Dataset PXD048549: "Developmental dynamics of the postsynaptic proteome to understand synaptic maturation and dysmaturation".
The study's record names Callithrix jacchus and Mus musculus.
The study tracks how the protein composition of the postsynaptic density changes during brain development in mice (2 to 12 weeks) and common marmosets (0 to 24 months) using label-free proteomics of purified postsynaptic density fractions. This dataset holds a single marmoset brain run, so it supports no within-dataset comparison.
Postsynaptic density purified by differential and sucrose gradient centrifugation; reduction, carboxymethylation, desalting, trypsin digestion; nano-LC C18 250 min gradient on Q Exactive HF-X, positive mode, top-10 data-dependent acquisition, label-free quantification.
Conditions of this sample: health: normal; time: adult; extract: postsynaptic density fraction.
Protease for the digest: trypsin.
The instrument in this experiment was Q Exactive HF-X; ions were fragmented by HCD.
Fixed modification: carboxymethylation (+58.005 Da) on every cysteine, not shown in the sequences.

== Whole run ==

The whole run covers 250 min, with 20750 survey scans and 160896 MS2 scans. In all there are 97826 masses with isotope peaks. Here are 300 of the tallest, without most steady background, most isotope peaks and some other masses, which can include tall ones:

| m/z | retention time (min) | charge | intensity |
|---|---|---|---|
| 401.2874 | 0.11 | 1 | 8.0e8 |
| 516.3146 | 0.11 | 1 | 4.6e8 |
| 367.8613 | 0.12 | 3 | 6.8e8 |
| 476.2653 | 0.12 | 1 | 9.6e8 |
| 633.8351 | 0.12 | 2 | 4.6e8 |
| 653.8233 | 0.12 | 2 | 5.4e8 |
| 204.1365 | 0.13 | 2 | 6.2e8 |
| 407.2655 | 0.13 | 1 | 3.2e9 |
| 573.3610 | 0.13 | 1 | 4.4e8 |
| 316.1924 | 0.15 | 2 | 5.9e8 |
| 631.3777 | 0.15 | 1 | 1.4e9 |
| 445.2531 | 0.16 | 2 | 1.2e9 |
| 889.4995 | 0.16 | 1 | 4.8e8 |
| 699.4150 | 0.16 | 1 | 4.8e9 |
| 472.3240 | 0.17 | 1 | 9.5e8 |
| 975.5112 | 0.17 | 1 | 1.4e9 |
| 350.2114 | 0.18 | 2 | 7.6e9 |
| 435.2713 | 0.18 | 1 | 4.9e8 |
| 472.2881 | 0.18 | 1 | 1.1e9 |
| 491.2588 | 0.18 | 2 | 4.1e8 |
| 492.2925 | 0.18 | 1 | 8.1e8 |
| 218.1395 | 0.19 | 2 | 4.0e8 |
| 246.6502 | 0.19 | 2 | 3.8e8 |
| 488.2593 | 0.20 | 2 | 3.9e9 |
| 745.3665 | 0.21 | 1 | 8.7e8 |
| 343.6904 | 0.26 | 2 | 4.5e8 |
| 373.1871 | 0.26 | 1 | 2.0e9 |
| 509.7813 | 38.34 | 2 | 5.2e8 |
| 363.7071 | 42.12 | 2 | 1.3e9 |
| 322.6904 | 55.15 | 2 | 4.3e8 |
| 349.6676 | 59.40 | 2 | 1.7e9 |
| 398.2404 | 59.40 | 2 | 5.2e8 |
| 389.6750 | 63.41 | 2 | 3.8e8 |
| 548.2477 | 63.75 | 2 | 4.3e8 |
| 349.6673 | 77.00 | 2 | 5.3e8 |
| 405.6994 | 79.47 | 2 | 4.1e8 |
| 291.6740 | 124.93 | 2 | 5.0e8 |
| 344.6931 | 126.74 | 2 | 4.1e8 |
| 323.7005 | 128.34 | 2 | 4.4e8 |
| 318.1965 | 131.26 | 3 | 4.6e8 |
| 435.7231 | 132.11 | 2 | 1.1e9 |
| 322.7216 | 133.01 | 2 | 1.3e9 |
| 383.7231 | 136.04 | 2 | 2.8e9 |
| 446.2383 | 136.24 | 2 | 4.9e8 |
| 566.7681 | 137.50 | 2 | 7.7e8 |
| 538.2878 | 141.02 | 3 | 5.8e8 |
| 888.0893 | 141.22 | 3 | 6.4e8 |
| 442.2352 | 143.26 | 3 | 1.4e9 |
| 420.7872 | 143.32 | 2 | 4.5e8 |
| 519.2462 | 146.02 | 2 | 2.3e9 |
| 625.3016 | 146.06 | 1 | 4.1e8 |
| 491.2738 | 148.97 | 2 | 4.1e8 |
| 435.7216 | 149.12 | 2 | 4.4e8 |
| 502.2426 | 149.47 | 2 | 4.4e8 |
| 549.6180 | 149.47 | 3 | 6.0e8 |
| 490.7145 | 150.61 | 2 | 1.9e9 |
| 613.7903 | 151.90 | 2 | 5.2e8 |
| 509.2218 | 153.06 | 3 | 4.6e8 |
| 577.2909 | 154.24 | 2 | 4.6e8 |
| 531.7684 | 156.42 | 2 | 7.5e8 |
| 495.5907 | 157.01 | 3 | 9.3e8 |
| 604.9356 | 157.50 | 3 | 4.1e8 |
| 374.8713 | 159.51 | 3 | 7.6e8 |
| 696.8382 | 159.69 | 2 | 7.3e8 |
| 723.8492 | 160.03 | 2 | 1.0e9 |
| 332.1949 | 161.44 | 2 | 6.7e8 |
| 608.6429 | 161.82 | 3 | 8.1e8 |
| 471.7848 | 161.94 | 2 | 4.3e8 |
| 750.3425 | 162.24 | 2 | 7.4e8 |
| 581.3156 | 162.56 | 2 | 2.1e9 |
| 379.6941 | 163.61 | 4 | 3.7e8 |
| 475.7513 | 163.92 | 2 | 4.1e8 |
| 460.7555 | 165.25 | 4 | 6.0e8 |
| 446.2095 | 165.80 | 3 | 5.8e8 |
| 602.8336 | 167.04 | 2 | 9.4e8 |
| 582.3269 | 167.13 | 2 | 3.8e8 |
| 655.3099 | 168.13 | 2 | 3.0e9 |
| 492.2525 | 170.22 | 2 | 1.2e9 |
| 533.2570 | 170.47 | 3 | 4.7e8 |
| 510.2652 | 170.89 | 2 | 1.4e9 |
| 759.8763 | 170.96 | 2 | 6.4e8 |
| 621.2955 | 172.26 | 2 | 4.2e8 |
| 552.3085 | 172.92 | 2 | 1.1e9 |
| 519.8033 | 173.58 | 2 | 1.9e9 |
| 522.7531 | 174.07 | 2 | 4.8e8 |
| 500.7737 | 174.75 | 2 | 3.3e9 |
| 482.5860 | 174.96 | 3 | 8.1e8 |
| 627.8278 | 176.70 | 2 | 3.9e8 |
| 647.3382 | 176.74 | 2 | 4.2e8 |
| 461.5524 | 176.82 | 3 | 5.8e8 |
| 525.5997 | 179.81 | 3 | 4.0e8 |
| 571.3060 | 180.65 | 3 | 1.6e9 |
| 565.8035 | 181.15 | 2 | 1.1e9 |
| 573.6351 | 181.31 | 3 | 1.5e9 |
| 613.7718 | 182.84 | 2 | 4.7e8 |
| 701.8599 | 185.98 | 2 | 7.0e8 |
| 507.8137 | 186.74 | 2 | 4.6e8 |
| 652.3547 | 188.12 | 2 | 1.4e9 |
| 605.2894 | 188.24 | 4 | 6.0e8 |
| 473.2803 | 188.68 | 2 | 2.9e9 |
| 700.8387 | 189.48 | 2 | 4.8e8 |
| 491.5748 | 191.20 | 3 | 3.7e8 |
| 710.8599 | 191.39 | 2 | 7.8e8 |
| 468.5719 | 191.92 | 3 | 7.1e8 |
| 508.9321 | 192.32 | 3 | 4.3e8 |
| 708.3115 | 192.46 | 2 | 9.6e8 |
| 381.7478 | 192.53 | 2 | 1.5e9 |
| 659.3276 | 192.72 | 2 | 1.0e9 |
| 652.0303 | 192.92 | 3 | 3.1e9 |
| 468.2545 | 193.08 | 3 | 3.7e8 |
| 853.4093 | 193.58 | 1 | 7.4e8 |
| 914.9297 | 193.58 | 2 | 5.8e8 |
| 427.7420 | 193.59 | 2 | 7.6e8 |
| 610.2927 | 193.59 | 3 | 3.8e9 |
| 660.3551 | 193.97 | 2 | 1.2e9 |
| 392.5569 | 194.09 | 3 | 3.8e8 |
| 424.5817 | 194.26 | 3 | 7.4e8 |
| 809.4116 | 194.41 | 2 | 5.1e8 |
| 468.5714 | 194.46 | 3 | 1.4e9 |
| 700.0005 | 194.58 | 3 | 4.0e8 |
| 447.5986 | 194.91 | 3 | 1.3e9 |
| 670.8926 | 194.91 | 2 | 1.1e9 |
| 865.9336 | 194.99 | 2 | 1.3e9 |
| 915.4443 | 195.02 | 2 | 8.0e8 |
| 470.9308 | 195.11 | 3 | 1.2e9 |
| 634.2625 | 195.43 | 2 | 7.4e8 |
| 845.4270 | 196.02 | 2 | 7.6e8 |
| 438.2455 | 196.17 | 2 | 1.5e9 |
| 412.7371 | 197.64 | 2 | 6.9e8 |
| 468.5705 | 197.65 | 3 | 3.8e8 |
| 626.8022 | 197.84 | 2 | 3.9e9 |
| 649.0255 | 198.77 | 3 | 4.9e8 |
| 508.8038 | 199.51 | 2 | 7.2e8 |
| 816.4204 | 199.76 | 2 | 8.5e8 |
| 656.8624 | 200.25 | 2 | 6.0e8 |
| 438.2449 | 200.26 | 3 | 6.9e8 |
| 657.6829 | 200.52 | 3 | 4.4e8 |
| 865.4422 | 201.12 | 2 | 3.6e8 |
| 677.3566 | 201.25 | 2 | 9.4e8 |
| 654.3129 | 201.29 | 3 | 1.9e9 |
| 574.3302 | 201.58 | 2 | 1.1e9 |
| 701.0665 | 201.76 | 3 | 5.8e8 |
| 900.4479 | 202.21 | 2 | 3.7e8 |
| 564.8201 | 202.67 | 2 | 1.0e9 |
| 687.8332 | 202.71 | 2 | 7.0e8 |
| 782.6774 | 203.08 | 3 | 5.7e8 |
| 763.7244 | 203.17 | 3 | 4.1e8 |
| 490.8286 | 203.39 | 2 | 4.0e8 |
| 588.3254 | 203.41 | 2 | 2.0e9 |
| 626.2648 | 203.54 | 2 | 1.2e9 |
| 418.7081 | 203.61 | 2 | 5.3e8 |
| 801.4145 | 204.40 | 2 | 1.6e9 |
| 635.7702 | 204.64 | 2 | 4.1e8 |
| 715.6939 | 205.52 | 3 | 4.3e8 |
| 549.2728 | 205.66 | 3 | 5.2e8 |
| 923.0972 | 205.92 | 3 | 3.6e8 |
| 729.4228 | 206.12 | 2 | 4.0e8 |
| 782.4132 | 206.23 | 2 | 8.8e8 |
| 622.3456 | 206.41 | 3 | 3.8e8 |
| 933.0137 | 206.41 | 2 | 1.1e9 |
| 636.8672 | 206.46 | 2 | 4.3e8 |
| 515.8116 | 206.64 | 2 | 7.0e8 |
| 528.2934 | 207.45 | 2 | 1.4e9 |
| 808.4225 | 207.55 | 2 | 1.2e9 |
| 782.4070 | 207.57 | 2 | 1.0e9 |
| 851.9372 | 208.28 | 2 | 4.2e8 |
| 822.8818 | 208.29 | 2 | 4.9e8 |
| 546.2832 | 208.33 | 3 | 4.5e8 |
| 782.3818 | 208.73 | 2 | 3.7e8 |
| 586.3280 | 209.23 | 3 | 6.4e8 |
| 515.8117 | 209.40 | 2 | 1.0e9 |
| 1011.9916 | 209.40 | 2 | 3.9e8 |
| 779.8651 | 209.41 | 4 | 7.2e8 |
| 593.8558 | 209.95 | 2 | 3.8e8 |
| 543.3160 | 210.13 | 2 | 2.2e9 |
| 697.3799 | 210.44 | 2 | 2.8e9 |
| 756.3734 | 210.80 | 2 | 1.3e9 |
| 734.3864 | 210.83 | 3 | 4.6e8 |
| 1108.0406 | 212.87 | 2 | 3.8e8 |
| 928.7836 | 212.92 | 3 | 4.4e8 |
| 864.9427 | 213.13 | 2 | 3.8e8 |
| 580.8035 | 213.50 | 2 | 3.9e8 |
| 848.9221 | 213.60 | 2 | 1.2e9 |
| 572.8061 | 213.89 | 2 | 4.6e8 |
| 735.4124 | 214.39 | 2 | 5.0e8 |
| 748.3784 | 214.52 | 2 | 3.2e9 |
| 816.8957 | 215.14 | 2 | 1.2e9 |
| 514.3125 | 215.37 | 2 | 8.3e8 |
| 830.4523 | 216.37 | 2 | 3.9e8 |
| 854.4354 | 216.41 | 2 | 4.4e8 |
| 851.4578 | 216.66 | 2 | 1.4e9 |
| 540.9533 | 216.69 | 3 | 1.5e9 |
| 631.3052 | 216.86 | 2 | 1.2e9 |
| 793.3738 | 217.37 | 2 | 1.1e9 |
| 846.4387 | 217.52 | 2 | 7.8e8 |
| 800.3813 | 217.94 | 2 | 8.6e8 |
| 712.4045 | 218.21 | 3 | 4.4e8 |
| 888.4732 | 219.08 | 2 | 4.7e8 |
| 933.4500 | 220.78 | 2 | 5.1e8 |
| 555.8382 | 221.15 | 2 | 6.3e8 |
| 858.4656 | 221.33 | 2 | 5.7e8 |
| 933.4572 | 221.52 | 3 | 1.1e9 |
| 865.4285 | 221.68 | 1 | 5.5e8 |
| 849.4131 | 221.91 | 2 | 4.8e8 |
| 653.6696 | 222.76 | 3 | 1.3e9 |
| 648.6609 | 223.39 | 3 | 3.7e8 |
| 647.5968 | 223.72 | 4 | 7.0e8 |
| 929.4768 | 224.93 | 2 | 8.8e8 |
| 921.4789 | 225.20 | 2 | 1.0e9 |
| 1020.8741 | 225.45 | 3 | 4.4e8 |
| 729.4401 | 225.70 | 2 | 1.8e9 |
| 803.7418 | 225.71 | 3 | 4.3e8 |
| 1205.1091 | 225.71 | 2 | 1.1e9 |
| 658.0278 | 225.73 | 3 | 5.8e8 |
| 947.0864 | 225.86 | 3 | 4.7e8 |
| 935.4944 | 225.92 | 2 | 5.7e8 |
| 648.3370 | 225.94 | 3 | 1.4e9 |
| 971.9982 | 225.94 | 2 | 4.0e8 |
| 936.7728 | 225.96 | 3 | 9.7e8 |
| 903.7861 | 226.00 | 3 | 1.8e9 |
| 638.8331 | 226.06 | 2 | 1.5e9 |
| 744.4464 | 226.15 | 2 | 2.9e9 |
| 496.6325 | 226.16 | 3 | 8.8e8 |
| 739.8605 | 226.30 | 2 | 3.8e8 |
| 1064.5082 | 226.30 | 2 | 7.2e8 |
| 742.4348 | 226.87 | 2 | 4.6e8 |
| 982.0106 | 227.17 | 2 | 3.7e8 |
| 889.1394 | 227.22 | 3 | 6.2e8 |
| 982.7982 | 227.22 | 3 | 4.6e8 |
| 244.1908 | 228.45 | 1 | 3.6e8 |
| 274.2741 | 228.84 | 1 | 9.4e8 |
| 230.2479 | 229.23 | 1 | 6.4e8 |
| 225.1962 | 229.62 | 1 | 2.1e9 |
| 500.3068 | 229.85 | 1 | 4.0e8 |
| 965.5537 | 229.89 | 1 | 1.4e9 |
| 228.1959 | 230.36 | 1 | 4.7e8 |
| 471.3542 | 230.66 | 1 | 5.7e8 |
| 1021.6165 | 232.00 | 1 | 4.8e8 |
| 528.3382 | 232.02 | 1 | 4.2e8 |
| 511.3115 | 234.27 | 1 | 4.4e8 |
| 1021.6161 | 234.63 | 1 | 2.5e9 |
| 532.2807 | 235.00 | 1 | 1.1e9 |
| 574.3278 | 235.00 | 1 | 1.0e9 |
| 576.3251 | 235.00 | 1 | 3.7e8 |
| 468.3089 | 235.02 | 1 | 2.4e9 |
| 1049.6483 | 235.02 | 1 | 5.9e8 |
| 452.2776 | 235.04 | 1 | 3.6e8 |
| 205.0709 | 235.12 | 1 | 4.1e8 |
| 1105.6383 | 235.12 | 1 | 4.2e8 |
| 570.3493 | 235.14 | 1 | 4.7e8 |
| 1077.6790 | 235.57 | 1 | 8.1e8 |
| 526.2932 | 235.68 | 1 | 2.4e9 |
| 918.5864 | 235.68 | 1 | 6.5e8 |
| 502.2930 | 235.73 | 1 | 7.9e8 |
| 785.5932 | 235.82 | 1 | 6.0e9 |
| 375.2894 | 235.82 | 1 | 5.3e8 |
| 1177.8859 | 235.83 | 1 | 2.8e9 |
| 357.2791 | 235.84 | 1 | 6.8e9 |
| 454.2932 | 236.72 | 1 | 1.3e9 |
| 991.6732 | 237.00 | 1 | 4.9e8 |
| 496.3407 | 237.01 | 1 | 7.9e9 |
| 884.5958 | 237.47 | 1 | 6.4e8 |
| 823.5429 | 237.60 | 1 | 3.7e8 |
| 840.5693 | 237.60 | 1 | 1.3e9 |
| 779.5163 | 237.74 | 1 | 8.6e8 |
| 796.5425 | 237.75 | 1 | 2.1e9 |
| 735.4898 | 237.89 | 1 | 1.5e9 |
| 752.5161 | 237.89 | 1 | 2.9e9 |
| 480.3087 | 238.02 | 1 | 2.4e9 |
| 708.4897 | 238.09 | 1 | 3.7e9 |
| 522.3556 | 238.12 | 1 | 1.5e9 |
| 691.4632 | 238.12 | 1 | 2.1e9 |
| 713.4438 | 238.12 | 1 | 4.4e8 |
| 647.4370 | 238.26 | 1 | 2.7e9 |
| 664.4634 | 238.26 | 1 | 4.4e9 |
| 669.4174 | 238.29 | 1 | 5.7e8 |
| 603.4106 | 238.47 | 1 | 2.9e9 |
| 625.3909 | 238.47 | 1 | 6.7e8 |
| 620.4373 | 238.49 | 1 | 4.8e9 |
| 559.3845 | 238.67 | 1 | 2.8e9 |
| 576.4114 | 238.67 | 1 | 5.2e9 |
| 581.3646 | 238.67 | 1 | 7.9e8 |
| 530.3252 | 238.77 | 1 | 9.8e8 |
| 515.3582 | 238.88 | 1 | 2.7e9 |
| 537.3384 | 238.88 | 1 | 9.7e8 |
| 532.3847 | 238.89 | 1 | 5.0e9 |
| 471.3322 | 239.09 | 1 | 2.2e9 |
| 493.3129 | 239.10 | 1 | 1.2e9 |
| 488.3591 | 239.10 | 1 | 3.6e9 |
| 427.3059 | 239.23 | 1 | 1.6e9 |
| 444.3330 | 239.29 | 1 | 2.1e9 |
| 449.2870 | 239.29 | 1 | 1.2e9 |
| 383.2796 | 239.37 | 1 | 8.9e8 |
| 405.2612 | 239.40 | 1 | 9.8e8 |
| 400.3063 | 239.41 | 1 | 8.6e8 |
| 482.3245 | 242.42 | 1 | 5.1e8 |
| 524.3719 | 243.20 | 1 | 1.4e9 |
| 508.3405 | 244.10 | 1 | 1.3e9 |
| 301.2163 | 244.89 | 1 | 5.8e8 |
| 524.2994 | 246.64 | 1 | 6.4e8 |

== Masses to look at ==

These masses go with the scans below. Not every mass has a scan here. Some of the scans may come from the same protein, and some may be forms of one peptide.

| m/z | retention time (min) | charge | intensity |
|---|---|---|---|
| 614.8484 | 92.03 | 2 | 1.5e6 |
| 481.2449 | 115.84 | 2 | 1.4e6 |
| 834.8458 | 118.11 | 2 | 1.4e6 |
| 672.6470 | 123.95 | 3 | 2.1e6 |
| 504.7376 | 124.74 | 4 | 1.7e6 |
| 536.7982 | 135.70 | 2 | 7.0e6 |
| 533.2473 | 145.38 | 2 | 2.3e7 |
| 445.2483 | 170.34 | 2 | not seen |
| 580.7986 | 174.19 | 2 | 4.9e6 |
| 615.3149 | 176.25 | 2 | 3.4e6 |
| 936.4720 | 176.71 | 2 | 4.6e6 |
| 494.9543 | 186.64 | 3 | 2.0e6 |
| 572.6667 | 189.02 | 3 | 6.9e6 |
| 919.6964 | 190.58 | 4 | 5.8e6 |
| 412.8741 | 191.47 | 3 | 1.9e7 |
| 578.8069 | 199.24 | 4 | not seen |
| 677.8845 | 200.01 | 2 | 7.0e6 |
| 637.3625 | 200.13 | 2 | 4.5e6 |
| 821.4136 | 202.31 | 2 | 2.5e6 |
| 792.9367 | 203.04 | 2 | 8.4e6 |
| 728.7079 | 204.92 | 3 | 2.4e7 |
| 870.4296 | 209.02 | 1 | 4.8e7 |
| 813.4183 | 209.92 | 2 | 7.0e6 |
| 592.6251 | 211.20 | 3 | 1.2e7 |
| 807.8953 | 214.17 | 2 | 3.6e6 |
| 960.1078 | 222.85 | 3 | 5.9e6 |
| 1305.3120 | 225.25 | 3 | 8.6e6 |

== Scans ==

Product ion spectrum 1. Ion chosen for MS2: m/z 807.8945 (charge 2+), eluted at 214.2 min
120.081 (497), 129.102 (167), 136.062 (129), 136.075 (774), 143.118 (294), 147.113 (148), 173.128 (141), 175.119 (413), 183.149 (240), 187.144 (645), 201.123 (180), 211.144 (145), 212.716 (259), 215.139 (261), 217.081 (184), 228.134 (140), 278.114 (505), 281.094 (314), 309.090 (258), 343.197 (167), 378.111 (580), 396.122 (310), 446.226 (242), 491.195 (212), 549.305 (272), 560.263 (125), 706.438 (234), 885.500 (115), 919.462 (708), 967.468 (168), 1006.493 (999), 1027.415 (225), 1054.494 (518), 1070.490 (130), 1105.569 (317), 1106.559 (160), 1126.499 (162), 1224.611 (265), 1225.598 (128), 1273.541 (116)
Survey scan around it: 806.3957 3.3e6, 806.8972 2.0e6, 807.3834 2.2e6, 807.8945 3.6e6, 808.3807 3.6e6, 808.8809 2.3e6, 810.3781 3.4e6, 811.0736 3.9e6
Peptide matches:
#1 YNLGISCINLGAYR | 0.90
Source protein: PEX5-related protein (Pex5l, Q8C437, Mus musculus)
Fragment assignments: imm(Y) at 136.075; y9 at 1054.494; b2 at 278.114; y1 at 175.119; y11 at 1224.611; y8 at 967.468

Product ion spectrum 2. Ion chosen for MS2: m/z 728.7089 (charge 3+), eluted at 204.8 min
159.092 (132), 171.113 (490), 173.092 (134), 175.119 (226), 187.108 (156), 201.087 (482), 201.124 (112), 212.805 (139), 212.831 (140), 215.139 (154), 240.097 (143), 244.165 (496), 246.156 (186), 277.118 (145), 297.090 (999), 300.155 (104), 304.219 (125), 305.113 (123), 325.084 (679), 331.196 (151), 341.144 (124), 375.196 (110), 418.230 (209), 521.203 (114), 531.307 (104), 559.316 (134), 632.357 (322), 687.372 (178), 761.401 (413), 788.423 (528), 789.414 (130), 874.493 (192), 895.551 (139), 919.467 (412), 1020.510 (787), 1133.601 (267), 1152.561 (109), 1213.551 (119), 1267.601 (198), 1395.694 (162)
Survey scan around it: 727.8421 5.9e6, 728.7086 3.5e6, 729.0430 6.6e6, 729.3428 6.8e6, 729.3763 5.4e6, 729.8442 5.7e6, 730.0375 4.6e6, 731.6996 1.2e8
Peptide matches:
#1 VAEQTFIKDDYLETLSSPK | 0.50
#2 VAEQTFIKDDYLETISSPK | 0.50
Source protein: SH3-containing GRB2-like protein 3-interacting protein 1 (SGIP1, U3BZ36)
Fragment assignments for the leading candidate: y9-NH3 at 1020.510; y2 at 244.165; b2 at 171.113; y7 at 761.401; y6 at 632.357; y4 at 418.230; y11 at 1267.601; y8 at 874.493; y12 at 1395.694; y3 at 331.196; b7 at 789.414; y10 at 1152.561; b3 at 300.155; y5 at 531.307
Likely interfering peptide: CYLTMTQALEAR [z=2] - y1 at 175.119; y2 at 246.156; b2 at 325.084; y3 at 375.196; y5 at 559.316; y6 at 687.372; y7 at 788.423; y8 at 919.467; y10 at 1133.601

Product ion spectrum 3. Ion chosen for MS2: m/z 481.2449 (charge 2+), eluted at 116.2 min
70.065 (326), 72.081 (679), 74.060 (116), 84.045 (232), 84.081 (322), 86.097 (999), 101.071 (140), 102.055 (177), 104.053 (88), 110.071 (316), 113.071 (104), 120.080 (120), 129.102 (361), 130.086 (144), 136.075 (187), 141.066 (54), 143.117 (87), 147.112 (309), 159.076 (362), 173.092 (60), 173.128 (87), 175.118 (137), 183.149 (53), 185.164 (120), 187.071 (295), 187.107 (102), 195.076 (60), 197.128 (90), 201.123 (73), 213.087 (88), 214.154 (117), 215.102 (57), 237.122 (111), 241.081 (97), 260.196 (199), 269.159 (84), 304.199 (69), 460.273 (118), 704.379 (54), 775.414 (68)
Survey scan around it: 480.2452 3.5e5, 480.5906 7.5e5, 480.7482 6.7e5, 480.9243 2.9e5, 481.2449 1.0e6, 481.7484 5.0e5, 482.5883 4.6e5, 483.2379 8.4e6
Peptide matches:
#1 N[+0.9840]AATVDELK | 0.95
Source protein: SH3-containing GRB2-like protein 3-interacting protein 1 (SGIP1, U3BZ36)
Fragment assignments: imm(L/I) at 86.097; imm(V) at 72.081; a2 at 159.076; y1-H2O at 129.102; imm(K-NH3) at 84.081; y1 at 147.112; b2 at 187.071; imm(E-H2O) at 84.045; y2 at 260.196; imm(E) at 102.055; y1-NH3 at 130.086; imm(T) at 74.060; internal VD-CO at 187.107; b3-NH3 at 241.081; internal TV-CO at 173.128; internal TV at 201.123; y7 at 775.414; internal AT at 173.092; internal VD at 215.102; y6 at 704.379

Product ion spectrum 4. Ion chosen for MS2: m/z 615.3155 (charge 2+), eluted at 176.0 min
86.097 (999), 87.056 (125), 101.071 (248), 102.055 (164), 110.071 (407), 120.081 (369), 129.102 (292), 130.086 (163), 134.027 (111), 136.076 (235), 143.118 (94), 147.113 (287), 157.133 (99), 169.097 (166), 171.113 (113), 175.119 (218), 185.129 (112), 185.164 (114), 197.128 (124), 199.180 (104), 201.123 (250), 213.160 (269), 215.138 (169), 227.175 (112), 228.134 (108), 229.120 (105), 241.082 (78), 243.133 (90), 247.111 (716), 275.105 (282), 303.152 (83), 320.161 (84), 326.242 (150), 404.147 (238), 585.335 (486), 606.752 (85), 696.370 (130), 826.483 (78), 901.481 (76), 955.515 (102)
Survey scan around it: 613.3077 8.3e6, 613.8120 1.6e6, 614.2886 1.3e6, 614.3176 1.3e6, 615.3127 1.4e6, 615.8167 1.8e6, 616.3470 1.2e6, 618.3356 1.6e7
Peptide matches:
#1 CLELQPNNLK | 0.90
Source protein: PEX5-related protein (Pex5l, Q8C437, Mus musculus)
Fragment assignments: imm(L/I) at 86.097; a2 at 247.111; y5 at 585.335; y1-H2O at 129.102; y1 at 147.113; b2 at 275.105; imm(Q) at 101.071; b3 at 404.147; internal LE-CO at 215.138; imm(E) at 102.055; y1-NH3 at 130.086; y6-NH3 at 696.370; imm(N) at 87.056; a1 at 134.027; internal NL at 228.134; y8 at 955.515; internal LE at 243.133; y7 at 826.483

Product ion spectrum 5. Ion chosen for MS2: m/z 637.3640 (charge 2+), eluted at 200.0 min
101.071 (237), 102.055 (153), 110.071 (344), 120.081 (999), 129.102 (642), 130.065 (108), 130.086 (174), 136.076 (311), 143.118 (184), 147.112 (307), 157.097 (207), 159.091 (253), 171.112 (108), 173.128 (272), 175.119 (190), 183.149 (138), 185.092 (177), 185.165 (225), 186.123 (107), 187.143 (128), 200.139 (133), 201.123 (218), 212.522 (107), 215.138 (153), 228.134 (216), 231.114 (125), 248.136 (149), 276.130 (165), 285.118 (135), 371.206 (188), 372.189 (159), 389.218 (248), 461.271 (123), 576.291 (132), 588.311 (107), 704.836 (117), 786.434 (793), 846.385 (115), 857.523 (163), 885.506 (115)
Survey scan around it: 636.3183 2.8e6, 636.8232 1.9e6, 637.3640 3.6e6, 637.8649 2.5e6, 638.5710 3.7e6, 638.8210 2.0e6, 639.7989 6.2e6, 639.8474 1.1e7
Peptide matches:
#1 QFLVPIDGGVTK | 0.99
Source protein: SH3-containing GRB2-like protein 3-interacting protein 1 (SGIP1, U3BZ36)
Fragment assignments: imm(F) at 120.081; y8 at 786.434; y1-H2O at 129.102; y1 at 147.112; internal VT-CO at 173.128; b3 at 389.218; a1 at 101.071; internal VT at 201.123; internal GV at 157.097; b3-H2O at 371.206; y1-NH3 at 130.086; b3-NH3 at 372.189; a2 at 248.136; y5 at 461.271; y9 at 885.506

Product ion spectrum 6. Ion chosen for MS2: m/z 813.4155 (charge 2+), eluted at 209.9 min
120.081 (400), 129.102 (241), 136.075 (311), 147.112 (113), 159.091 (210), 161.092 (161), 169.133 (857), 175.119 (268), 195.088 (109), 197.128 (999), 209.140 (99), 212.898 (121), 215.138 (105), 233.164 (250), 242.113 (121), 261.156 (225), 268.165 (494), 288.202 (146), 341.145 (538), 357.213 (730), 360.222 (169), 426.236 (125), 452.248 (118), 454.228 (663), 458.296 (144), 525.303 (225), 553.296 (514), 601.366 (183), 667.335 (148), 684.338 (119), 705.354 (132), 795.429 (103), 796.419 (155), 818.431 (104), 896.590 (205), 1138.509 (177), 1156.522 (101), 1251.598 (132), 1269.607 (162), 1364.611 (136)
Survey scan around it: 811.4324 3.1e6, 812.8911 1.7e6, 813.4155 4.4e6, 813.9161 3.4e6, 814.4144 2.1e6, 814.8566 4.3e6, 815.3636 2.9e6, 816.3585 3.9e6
Peptide matches:
#1 GPSPLTMGAQDTLPVAA | 0.90
Source protein: SH3-containing GRB2-like protein 3-interacting protein 1 (SGIP1, U3BZ36)
Fragment assignments: y4 at 357.213; b6 at 553.296; internal PVA at 268.165; a6 at 525.303; b12-H2O at 1138.509; b13 at 1269.607; y2 at 161.092; y8-H2O at 796.419; b13-H2O at 1251.598; b3 at 242.113; b7 at 684.338; b5 at 452.248; b12 at 1156.522

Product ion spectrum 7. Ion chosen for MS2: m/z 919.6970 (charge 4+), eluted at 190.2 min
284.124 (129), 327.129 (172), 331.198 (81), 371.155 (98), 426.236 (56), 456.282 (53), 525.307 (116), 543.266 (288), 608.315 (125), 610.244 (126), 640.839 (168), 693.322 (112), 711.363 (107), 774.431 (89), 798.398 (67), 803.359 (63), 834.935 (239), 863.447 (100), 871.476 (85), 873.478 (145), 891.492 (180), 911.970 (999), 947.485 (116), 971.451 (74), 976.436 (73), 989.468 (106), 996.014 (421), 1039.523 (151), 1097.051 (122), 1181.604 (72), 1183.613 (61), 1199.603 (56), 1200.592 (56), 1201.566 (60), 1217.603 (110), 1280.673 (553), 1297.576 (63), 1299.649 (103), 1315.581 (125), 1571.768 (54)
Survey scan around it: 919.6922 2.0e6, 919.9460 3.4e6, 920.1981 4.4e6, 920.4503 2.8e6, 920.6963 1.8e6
Peptide matches:
#1 EKVVS[+79.9663]PPATPDNPADSPAPGPPGHPGPTGPPGPPGPPR | 0.85
Source protein: SH3-containing GRB2-like protein 3-interacting protein 1 (SGIP1, U3BZ36)
Fragment assignments: y20^2 at 911.970; y14 at 1280.673; y22^2 at 996.014; internal PGPPGH at 543.266; y18^2 at 834.935; b9-H3PO4 at 891.492; internal PDN at 327.129; y14^2 at 640.839; y23^2 at 1039.523; internal PAD at 284.124; internal PDNPAD at 610.244; y20^3 at 608.315; b12 at 1315.581; y24^2 at 1097.051; y21^2 at 947.485; b5-H3PO4 at 525.307; b12-H3PO4 at 1217.603; b9 at 989.468; y19^2 at 863.447; internal PADS at 371.155; y8 at 774.431; y9 at 871.476; b9-H2O at 971.451; b12-H2O at 1297.576; y13 at 1183.613; b11 at 1201.566; b4 at 456.282

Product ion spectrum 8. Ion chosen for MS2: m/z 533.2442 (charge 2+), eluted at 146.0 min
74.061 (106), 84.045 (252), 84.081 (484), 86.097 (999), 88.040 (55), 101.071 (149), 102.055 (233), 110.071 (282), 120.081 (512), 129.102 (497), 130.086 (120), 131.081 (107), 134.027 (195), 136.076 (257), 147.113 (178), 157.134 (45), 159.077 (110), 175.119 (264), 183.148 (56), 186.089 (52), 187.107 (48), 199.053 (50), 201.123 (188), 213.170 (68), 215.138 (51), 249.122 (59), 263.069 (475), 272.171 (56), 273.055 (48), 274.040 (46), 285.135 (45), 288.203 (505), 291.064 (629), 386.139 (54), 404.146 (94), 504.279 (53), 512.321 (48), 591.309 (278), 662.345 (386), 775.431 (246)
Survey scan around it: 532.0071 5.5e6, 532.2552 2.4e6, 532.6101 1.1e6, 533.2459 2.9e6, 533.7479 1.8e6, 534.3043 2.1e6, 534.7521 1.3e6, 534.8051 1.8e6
Peptide matches:
#1 CELASTDLR | 0.90
Source protein: SH3-containing GRB2-like protein 3-interacting protein 1 (SGIP1, U3BZ36)
Fragment assignments: imm(L/I) at 86.097; b2 at 291.064; y2 at 288.203; a2 at 263.069; y6 at 662.345; y5 at 591.309; y1 at 175.119; imm(E-H2O) at 84.045; y7 at 775.431; imm(E) at 102.055; a1 at 134.027; internal AS at 159.077; internal AS-CO at 131.081; imm(T) at 74.061; b3 at 404.146; imm(D) at 88.040; b3-H2O at 386.139; y4 at 504.279; b2-H2O at 273.055

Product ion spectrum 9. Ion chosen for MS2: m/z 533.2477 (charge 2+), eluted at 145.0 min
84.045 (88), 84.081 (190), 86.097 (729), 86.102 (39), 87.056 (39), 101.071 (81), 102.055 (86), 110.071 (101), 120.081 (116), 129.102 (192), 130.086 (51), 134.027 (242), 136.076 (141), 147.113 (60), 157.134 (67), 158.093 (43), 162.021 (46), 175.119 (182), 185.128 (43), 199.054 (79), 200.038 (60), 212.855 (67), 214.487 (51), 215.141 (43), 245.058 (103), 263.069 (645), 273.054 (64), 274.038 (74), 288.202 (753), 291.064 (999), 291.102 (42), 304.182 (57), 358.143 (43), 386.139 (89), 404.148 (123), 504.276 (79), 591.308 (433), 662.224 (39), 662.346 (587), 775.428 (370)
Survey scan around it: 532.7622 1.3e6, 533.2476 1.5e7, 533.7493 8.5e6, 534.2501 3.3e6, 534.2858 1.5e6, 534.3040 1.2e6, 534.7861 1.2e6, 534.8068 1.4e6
The same precursor as scan 8. Recurring here: scan 8's b2, b3, y1, y2, y4, y5, y6 and y7.
Peptide matches:
#1 CELASTDLR | 0.99
Source protein: SH3-containing GRB2-like protein 3-interacting protein 1 (SGIP1, U3BZ36)
Fragment assignments: b2 at 291.064; y2 at 288.202; imm(L/I) at 86.097; a2 at 263.069; y6 at 662.346; y5 at 591.308; y7 at 775.428; a1 at 134.027; y1 at 175.119; b3 at 404.148; b3-H2O at 386.139; imm(E-H2O) at 84.045; imm(E) at 102.055; y4 at 504.276; internal LA-CO at 157.134; b2-H2O at 273.054; y1-NH3 at 158.093; internal LA at 185.128

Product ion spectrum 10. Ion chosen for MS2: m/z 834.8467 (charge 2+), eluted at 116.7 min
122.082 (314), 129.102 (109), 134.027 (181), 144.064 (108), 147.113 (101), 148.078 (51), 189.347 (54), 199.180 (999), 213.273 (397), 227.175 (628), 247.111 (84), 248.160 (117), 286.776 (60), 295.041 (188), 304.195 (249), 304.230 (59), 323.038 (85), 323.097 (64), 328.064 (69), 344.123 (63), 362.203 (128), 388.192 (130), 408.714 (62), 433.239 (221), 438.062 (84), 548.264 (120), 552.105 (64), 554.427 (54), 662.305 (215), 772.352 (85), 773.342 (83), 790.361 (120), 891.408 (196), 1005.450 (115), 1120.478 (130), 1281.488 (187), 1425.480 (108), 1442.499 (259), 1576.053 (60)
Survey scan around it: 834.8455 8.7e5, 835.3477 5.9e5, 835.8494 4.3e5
Peptide matches:
#1 LLCCDNTQNDANTK | 0.99
Source protein: SH3-containing GRB2-like protein 3-interacting protein 1 (SGIP1, U3BZ36)
Fragment assignments: a2 at 199.180; b2 at 227.175; y12 at 1442.499; y4 at 433.239; y6 at 662.305; y8 at 891.408; y11 at 1281.488; y10 at 1120.478; b3 at 388.192; y3 at 362.203; y7 at 790.361; y5 at 548.264; y2 at 248.160; y9 at 1005.450; y1-H2O at 129.102; y12-NH3 at 1425.480; y1 at 147.113; y7-H2O at 772.352; internal CCD at 438.062; y7-NH3 at 773.342; internal CCDN at 552.105

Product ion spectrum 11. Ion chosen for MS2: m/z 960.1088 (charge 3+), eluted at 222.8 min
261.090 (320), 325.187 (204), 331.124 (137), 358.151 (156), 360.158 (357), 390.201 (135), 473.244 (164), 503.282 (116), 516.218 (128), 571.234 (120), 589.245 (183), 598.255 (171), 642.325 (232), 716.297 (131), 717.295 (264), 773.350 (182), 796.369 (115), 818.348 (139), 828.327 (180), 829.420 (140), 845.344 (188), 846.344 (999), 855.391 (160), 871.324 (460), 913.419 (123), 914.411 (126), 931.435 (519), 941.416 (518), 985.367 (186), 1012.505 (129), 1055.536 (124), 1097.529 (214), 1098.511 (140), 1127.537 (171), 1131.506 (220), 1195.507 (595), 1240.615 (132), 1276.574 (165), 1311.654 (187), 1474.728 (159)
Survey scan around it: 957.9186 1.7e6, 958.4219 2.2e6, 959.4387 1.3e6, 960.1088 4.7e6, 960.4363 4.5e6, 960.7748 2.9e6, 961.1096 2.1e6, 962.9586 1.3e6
Peptide matches:
#1 MEVLLDQPEIWGSGQPLNPSM[+15.9949]ES[+79.9663]PK | 0.75
#2 MEVLLDQPEIWGSGQPLNPS[+79.9663]M[+15.9949]ESPK | 0.15
Source protein: SH3-containing GRB2-like protein 3-interacting protein 1 (SGIP1, U3BZ36)
Fragment assignments for the leading candidate: y10 at 1195.507; y7 at 871.324; b3 at 360.158; b2 at 261.090; y10-CH4SO at 1131.506; y10-H3PO4 at 1097.529; internal PLN at 325.187; y8 at 985.367; y10-H2O^2 at 589.245; y7-H3PO4 at 773.350; y10^2 at 598.255; b4 at 473.244; b7 at 829.420

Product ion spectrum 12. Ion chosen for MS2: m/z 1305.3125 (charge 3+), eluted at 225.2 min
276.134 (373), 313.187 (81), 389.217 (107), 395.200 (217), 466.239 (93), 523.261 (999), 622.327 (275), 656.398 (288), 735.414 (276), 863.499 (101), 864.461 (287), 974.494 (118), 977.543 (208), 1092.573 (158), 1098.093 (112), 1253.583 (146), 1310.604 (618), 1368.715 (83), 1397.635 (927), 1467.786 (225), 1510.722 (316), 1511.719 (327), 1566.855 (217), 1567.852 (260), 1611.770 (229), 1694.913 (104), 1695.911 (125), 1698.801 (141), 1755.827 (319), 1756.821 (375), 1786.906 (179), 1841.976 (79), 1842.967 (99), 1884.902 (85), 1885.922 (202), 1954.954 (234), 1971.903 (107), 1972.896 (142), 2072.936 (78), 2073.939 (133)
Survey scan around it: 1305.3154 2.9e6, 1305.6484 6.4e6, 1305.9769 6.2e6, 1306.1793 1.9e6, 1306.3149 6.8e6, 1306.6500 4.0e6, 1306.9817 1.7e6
Peptide matches:
#1 FQLSEGPSKPSPLVVQFTSEGSTLSGCDIELVGAGYR | 0.99
Source protein: SH3-containing GRB2-like protein 3-interacting protein 1 (SGIP1, U3BZ36)
Fragment assignments: y5 at 523.261; y13 at 1397.635; y12 at 1310.604; y17 M+1 at 1756.821; b2 at 276.134; y14 M+1 at 1511.719; y17 at 1755.827; y14 at 1510.722; y8 at 864.461; y7 at 735.414; y6 at 622.327; b15 M+1 at 1567.852; y15 at 1611.770; b14 at 1467.786; b15 at 1566.855; y3 at 395.200; y9 at 977.543; y10 at 1092.573; y11 at 1253.583; y19 M+1 at 1972.896; y16 at 1698.801; y20 M+1 at 2073.939; b16 M+1 at 1695.911; b9 at 974.494; b3 at 389.217; y19 at 1971.903; b16 at 1694.913; b17 M+1 at 1842.967; y4 at 466.239; b13 at 1368.715; internal PSK at 313.187; b17 at 1841.976; y20 at 2072.936

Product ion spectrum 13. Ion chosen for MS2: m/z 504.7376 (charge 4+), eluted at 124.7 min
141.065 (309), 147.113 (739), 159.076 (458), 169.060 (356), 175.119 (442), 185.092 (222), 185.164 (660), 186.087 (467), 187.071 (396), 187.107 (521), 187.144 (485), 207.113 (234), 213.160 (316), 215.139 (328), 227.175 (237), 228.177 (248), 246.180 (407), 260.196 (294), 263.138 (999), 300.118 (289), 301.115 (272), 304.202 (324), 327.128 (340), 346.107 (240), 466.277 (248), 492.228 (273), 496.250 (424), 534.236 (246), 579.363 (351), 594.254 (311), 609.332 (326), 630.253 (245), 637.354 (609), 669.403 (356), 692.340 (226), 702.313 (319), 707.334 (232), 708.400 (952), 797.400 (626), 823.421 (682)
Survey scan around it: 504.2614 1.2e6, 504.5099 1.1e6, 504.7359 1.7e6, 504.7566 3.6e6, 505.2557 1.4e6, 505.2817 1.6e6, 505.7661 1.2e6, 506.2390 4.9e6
Peptide matches:
#1 TGVHHYSGNNIELGTACGK | 0.90
Source protein: Large ribosomal subunit protein eL30 (Rpl30, P62889, Mus musculus)
Fragment assignments: y1 at 147.113; y2-NH3 at 187.107; b2 at 159.076; y6 at 594.254; b2-H2O at 141.065; b10^2 at 534.236; y7 at 707.334

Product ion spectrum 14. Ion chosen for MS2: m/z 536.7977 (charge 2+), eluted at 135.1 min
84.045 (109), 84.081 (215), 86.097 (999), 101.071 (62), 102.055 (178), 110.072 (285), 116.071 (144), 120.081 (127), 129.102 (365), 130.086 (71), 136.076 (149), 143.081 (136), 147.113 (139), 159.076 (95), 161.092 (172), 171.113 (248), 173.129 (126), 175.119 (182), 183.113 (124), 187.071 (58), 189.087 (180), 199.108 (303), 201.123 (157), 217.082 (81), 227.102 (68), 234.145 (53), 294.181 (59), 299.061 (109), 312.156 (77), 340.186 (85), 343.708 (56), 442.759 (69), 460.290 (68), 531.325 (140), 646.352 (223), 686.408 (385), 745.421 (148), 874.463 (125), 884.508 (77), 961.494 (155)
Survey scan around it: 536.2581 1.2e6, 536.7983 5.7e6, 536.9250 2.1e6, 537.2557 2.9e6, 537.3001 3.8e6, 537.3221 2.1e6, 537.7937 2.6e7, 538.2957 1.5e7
Peptide matches:
#1 STPTPELISK | 0.90
Source protein: SH3-containing GRB2-like protein 3-interacting protein 1 (SGIP1, U3BZ36)
Fragment assignments: imm(L/I) at 86.097; y6 at 686.408; y1-H2O at 129.102; imm(K-NH3) at 84.081; b2 at 189.087; imm(E) at 102.055; a2 at 161.092; y1 at 147.113; imm(E-H2O) at 84.045; internal PEL at 340.186; y8 at 884.508; y1-NH3 at 130.086; y8^2 at 442.759; y6^2 at 343.708; y2 at 234.145
Likely interfering peptide: ISEVDASVVR [z=2] - y1 at 175.119; b2 at 201.123; y4 at 460.290; y5 at 531.325; y6 at 646.352; y7 at 745.421; y8 at 874.463; y9 at 961.494

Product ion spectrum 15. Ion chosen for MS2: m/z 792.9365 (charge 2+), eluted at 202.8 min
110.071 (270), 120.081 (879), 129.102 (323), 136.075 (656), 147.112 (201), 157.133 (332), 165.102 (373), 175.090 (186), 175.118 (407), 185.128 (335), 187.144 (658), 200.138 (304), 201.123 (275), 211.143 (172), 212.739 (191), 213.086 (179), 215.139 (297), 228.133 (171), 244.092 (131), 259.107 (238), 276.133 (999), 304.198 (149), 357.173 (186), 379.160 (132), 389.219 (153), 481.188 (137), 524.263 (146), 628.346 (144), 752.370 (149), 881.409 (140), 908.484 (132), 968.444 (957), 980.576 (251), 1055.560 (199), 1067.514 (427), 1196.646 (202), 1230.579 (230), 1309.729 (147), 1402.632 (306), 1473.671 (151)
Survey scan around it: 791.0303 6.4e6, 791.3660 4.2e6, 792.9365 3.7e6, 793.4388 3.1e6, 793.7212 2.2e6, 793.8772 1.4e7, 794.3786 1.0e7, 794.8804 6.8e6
Peptide matches:
#1 FQLSEGPSKPSPLVV | 0.60
Source protein: SH3-containing GRB2-like protein 3-interacting protein 1 (SGIP1, U3BZ36), if the peptide is right
Fragment assignments: b2 at 276.133; imm(F) at 120.081; y10 at 980.576; b2-NH3 at 259.107; y12 at 1196.646; b3 at 389.219; y13 at 1309.729

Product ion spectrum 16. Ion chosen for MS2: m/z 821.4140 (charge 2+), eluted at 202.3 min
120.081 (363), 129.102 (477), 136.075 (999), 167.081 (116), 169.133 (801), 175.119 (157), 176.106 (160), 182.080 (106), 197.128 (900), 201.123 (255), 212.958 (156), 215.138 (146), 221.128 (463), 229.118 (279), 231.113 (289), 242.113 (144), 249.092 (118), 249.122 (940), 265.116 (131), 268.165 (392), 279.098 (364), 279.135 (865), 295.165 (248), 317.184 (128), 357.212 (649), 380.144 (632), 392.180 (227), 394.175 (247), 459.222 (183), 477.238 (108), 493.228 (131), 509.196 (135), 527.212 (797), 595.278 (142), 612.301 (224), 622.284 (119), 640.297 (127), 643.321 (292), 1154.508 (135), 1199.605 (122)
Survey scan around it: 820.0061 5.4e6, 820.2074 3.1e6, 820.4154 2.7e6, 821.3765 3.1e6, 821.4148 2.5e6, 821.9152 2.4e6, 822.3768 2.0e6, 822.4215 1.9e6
Peptide matches:
#1 GPSPLTM[+15.9949]GAQDTLPVAA | 0.60
Source protein: SH3-containing GRB2-like protein 3-interacting protein 1 (SGIP1, U3BZ36), if the peptide is right
Fragment assignments: y4 at 357.212; b3 at 242.113; b12-H2O at 1154.508

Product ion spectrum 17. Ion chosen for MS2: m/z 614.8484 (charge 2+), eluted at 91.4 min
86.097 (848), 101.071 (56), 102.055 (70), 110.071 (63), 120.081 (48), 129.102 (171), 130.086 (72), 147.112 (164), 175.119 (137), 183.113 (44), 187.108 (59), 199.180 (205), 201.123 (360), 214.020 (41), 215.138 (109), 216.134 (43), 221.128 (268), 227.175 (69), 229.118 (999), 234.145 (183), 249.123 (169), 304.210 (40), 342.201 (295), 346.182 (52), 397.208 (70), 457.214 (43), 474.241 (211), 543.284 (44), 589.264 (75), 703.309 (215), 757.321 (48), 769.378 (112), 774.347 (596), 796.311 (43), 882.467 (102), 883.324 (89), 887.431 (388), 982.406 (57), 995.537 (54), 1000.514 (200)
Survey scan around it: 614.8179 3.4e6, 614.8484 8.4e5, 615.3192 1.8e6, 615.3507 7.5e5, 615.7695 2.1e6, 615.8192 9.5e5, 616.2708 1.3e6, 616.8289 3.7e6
Peptide matches:
#1 RSTPTPELISK | 0.99
Source protein: SH3-containing GRB2-like protein 3-interacting protein 1 (SGIP1, U3BZ36)
Fragment assignments: imm(L/I) at 86.097; y2 at 234.145; y1-H2O at 129.102; y1 at 147.112; b7 at 769.378; b8 at 882.467; y1-NH3 at 130.086; imm(E) at 102.055; internal TPTP at 397.208; b9 at 995.537; b5 at 543.284; y2-H2O at 216.134

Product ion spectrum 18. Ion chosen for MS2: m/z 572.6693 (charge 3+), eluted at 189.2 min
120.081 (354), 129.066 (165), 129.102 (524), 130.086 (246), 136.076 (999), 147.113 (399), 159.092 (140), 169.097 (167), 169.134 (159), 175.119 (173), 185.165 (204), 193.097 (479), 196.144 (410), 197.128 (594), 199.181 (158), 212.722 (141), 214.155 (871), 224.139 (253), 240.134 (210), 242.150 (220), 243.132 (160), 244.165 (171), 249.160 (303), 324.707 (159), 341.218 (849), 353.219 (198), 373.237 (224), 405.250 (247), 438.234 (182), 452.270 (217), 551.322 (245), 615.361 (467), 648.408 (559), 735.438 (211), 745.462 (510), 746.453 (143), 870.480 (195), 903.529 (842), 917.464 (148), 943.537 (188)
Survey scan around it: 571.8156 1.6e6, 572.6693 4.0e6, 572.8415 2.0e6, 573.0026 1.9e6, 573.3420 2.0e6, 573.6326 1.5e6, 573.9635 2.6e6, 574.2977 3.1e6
Peptide matches:
#1 LTRPFPTGTPPPLPPK | 0.99
Source protein: SH3-containing GRB2-like protein 3-interacting protein 1 (SGIP1, U3BZ36)
Fragment assignments: y3 at 341.218; y9 at 903.529; b2-H2O at 197.128; y6 at 648.408; y1-H2O at 129.102; y7 at 745.462; b5 at 615.361; y1 at 147.113; imm(F) at 120.081; internal PPPL at 405.250; y1-NH3 at 130.086; y11^2 at 551.322; y7^2 at 373.237; y9^2 at 452.270; b8 at 870.480; y2 at 244.165; y6^2 at 324.707

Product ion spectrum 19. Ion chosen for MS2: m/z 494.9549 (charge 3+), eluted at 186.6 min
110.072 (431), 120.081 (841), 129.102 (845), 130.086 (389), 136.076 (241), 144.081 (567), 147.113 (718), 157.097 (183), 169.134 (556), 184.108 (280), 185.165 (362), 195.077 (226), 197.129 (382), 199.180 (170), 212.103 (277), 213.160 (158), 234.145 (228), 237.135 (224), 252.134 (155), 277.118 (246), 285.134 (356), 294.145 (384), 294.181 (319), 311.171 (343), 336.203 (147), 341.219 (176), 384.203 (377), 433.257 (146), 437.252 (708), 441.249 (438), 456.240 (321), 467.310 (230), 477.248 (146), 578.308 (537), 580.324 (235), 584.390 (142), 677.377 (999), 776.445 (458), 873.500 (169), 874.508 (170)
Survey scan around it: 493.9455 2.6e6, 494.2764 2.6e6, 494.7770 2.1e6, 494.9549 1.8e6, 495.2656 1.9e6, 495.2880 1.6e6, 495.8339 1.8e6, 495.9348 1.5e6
Peptide matches:
#1 LVILANNCPALRK | 0.90
Source protein: Large ribosomal subunit protein eL30 (Rpl30, P62889, Mus musculus)
Fragment assignments: y1-H2O at 129.102; y1 at 147.113; y1-NH3 at 130.086; a2 at 185.165; b2 at 213.160; y5 at 584.390

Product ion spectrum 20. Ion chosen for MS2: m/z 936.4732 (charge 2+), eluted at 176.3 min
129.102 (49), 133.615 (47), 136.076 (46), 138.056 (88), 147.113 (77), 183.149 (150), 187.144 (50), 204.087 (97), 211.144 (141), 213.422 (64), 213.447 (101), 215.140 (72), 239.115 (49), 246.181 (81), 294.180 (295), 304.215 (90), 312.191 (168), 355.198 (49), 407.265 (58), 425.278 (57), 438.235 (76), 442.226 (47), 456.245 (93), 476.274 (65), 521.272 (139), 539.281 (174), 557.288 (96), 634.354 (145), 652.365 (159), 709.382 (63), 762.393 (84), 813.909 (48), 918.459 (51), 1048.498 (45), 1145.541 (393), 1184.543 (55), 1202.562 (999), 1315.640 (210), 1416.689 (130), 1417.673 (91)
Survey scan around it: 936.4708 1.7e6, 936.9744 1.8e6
Peptide matches:
#1 TGSPLTIGPGNDQSATEVK | 0.99
Source protein: SH3-containing GRB2-like protein 3-interacting protein 1 (SGIP1, U3BZ36)
Fragment assignments: y12 at 1202.562; y11 at 1145.541; internal PLT-H2O at 294.180; y13 at 1315.640; b6-H2O at 539.281; internal PLT at 312.191; b7-H2O at 652.365; internal PL-CO at 183.149; internal PL at 211.144; y14 at 1416.689; b6 at 557.288; b5 at 456.245; y7 at 762.393; y2 at 246.181; y1 at 147.113; b5-H2O at 438.235; internal LT at 215.140; y4 at 476.274; b8-H2O at 709.382; internal PLTI at 425.278; y12-H2O at 1184.543; internal LT-CO at 187.144; y1-H2O at 129.102; internal GSPL at 355.198; y16^2 at 813.909; y10 at 1048.498

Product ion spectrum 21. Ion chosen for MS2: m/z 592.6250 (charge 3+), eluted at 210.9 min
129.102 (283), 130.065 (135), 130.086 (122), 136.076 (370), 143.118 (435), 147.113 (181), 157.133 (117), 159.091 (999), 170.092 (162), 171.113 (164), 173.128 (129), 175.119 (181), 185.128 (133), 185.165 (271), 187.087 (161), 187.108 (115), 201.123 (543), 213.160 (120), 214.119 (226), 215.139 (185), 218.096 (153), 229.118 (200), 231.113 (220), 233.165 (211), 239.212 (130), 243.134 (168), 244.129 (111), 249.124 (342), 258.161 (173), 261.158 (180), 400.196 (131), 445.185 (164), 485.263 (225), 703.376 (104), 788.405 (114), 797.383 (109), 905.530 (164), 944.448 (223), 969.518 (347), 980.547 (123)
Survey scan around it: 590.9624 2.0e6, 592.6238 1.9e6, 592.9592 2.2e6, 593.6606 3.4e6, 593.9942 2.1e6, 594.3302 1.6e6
Peptide matches:
#1 EFWVNMPNLM[+15.9949]THLK | 0.60
Source protein: SH3-containing GRB2-like protein 3-interacting protein 1 (SGIP1, U3BZ36), if the peptide is right
Fragment assignments: imm(W) at 159.091; y8 at 969.518; a2 at 249.124; y1-H2O at 129.102; y8^2 at 485.263; y1 at 147.113; b3-H2O at 445.185; internal WVN at 400.196; y1-NH3 at 130.086

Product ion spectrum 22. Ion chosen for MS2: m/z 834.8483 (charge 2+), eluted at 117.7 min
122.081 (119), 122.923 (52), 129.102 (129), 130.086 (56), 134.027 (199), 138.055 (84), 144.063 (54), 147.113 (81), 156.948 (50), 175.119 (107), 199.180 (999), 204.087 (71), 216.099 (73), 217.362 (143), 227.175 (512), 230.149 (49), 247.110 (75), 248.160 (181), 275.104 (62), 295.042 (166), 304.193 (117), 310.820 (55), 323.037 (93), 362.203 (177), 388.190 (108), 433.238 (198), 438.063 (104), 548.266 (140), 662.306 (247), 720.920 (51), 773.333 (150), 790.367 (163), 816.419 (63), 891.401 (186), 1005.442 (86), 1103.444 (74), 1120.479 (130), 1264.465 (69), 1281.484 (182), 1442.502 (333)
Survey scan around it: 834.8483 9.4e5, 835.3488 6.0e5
Same precursor as scan 10. Recurring here: that scan's y5, y6, y7, y8, y9, y10, y11 and y12.
Peptide matches:
#1 LLCCDNTQNDANTK | 0.99
Source protein: SH3-containing GRB2-like protein 3-interacting protein 1 (SGIP1, U3BZ36)
Fragment assignments: a2 at 199.180; b2 at 227.175; y12 at 1442.502; y6 at 662.306; y4 at 433.238; y8 at 891.401; y11 at 1281.484; y2 at 248.160; y3 at 362.203; internal CC-CO at 295.042; y7 at 790.367; y7-NH3 at 773.333; y5 at 548.266; y10 at 1120.479; y1-H2O at 129.102; b3 at 388.190; internal CCD at 438.063; internal CC at 323.037; y9 at 1005.442; y1 at 147.113; internal LC-CO at 247.110; y10-NH3 at 1103.444; internal NT at 216.099; y11-NH3 at 1264.465; internal LC at 275.104; y1-NH3 at 130.086; y2-H2O at 230.149

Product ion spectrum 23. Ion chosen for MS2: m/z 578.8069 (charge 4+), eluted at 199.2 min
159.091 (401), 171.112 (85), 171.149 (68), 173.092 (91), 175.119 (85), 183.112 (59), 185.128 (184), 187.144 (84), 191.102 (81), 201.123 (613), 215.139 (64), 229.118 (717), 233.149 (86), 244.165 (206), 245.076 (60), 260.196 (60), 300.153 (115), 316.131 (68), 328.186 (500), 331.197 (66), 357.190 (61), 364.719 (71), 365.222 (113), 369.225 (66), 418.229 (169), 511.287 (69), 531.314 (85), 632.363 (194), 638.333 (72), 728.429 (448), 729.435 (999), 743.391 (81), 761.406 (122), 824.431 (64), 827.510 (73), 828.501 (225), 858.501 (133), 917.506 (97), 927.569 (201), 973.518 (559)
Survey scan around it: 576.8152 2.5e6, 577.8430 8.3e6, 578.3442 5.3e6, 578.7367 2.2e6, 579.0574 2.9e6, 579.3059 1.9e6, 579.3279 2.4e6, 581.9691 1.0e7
Peptide matches:
#1 KVAEQTFIKDDYLETLSSPK | 0.45
#2 KVAEQTFIKDDYLETISSPK | 0.45
Source protein: SH3-containing GRB2-like protein 3-interacting protein 1 (SGIP1, U3BZ36)
Fragment assignments for the leading candidate: y2 at 244.165; y6 at 632.363; y4 at 418.229; y7 at 761.406; b8 at 917.506; y5 at 531.314; y7-H2O at 743.391; b11^2 at 638.333; y3 at 331.197

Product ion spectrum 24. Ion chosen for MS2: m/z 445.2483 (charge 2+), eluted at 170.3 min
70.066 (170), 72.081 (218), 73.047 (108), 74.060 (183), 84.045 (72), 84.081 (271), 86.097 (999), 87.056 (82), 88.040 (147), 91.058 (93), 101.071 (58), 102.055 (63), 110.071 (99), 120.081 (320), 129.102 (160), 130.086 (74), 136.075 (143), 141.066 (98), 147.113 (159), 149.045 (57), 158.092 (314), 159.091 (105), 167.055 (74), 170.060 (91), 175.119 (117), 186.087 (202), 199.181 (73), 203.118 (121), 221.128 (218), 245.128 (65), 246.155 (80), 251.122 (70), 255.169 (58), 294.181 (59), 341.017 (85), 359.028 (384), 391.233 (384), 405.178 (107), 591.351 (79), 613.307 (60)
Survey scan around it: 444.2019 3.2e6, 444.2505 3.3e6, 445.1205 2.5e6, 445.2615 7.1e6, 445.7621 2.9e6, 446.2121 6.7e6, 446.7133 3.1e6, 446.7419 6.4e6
Peptide matches:
#1 WGSALLSR | 0.60
Source protein: PEX5-related protein (Pex5l, Q8C437, Mus musculus), if the peptide is right
Fragment assignments: imm(L/I) at 86.097; y1-NH3 at 158.092; y1 at 175.119; imm(W) at 159.091; y2-NH3 at 245.128

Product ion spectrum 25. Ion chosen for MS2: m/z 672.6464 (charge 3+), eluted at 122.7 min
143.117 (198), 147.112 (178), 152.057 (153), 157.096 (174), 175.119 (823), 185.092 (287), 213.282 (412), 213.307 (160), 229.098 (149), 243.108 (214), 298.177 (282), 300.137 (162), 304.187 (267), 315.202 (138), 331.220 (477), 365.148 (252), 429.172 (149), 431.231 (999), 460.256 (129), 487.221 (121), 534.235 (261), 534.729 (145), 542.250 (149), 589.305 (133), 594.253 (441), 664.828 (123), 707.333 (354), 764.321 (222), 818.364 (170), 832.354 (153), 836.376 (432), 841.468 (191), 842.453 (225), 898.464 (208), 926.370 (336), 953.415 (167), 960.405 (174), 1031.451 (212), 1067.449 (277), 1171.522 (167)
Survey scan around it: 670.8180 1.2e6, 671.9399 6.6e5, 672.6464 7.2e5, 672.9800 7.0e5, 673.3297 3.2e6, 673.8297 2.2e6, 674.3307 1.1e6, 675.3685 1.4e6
Same neutral mass as scan 13, at another charge, but 2 min earlier. Shared peaks include that scan's b10^2, y1, y6 and y7.
Peptide matches:
#1 TGVHHYSGNNIELGTACGK | 0.90
Source protein: Large ribosomal subunit protein eL30 (Rpl30, P62889, Mus musculus)
Fragment assignments: y6 at 594.253; y8 at 836.376; y7 at 707.333; b10 at 1067.449; b10^2 at 534.235; y3 at 365.148; y1 at 147.112; y8-H2O at 818.364; b9 at 953.415

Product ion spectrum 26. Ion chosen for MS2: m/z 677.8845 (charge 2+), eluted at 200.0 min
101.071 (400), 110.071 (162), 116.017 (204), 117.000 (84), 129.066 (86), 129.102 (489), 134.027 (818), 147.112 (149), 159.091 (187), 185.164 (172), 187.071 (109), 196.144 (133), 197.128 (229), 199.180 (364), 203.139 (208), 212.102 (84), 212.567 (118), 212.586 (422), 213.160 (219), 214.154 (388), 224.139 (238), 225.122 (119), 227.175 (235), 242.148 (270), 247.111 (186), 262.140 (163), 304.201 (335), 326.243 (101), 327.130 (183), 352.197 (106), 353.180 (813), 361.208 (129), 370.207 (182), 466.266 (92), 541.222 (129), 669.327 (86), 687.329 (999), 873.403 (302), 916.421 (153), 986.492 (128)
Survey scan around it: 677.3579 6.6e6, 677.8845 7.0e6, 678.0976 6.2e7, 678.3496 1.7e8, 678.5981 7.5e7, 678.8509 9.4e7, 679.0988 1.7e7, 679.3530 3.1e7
Peptide matches:
#1 LVILANNCPALR | 0.90
Source protein: Large ribosomal subunit protein eL30 (Rpl30, P62889, Mus musculus)
Fragment assignments: b2 at 213.160; a2 at 185.164; y8 at 916.421; b3 at 326.243

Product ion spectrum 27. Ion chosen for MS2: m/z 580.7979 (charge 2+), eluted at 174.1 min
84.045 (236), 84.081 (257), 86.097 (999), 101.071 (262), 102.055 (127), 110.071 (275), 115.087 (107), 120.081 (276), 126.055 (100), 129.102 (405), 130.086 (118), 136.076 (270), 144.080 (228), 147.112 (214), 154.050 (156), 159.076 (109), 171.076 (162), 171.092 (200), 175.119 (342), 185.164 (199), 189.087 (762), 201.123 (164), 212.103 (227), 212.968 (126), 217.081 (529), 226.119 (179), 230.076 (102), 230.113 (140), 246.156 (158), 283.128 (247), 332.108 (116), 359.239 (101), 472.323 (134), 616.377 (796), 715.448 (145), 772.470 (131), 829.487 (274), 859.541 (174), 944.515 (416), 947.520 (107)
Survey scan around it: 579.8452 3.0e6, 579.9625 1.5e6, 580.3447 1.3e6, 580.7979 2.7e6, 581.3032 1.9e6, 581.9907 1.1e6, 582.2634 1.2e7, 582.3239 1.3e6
Peptide matches:
#1 SEN[+0.9840]GGVGSLLAR | 0.99
Source protein: SH3-containing GRB2-like protein 3-interacting protein 1 (SGIP1, U3BZ36)
Fragment assignments: imm(L/I) at 86.097; y6 at 616.377; a2 at 189.087; b2 at 217.081; y10 at 944.515; y1 at 175.119; y9 at 829.487; imm(E-H2O) at 84.045; internal SL at 201.123; y2 at 246.156; y7 at 715.448; y4 at 472.323; y8 at 772.470; imm(E) at 102.055; b3 at 332.108; internal N[+0.9840]GG at 230.076; y3 at 359.239

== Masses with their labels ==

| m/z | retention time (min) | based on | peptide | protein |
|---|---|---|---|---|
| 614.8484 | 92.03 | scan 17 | RSTPTPELISK | SGIP1 |
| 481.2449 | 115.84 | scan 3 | N[+0.9840]AATVDELK | SGIP1 |
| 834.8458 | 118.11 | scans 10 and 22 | LLCCDNTQNDANTK | SGIP1 |
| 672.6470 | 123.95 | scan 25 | TGVHHYSGNNIELGTACGK | Rpl30 |
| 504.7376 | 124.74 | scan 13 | TGVHHYSGNNIELGTACGK | Rpl30 |
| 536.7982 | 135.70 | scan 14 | STPTPELISK | SGIP1 |
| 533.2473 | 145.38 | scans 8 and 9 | CELASTDLR | SGIP1 |
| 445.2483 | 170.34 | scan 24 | WGSALLSR (uncertain) | Pex5l, if the peptide is right |
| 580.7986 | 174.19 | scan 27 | SEN[+0.9840]GGVGSLLAR | SGIP1 |
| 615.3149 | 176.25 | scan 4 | CLELQPNNLK | Pex5l |
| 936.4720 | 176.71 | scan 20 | TGSPLTIGPGNDQSATEVK | SGIP1 |
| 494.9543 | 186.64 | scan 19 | LVILANNCPALRK | Rpl30 |
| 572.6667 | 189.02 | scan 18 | LTRPFPTGTPPPLPPK | SGIP1 |
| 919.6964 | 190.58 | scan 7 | EKVVS[+79.9663]PPATPDNPADSPAPGPPGHPGPTGPPGPPGPPR | SGIP1 |
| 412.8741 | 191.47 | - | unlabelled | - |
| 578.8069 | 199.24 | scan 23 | KVAEQTFIKDDYLETLSSPK (I or L uncertain) | SGIP1 |
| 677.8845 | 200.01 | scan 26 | LVILANNCPALR | Rpl30 |
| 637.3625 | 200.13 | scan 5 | QFLVPIDGGVTK | SGIP1 |
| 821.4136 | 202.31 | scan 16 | GPSPLTM[+15.9949]GAQDTLPVAA (uncertain) | SGIP1, if the peptide is right |
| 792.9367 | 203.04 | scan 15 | FQLSEGPSKPSPLVV (uncertain) | SGIP1, if the peptide is right |
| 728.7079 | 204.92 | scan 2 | VAEQTFIKDDYLETLSSPK (I or L uncertain) | SGIP1 |
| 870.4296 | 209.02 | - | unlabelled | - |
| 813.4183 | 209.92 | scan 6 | GPSPLTMGAQDTLPVAA | SGIP1 |
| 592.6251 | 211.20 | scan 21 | EFWVNMPNLM[+15.9949]THLK (uncertain) | SGIP1, if the peptide is right |
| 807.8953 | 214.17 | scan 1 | YNLGISCINLGAYR | Pex5l |
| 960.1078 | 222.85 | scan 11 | MEVLLDQPEIWGSGQPLNPSM[+15.9949]ES[+79.9663]PK (site uncertain) | SGIP1 |
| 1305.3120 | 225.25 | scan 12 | FQLSEGPSKPSPLVVQFTSEGSTLSGCDIELVGAGYR | SGIP1 |

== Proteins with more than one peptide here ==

- Scans 1 and 4: 2 peptides of PEX5-related protein (Pex5l, Q8C437, Mus musculus). These scans cover residues 327-336 and 487-500 of its 567 residues. Scan 24 may belong here too.
- Scans 2, 3, 5, 6, 7, 8, 9, 10, 11, 12, 14, 17, 18, 20, 22, 23 and 27: 15 peptides of SH3-containing GRB2-like protein 3-interacting protein 1 (SGIP1, U3BZ36). These scans cover residues 132-140, 178-188, 214-254, 263-281, 331-368, 382-401, 548-564, 630-643, 696-704, 724-735 and 763-811 of its 828 residues. Scans 15, 16 and 21 may belong here too.
- Scans 13, 19, 25 and 26: 3 peptides of Large ribosomal subunit protein eL30 (Rpl30, P62889, Mus musculus). These scans cover residues 45-57 and 69-87 of its 115 residues.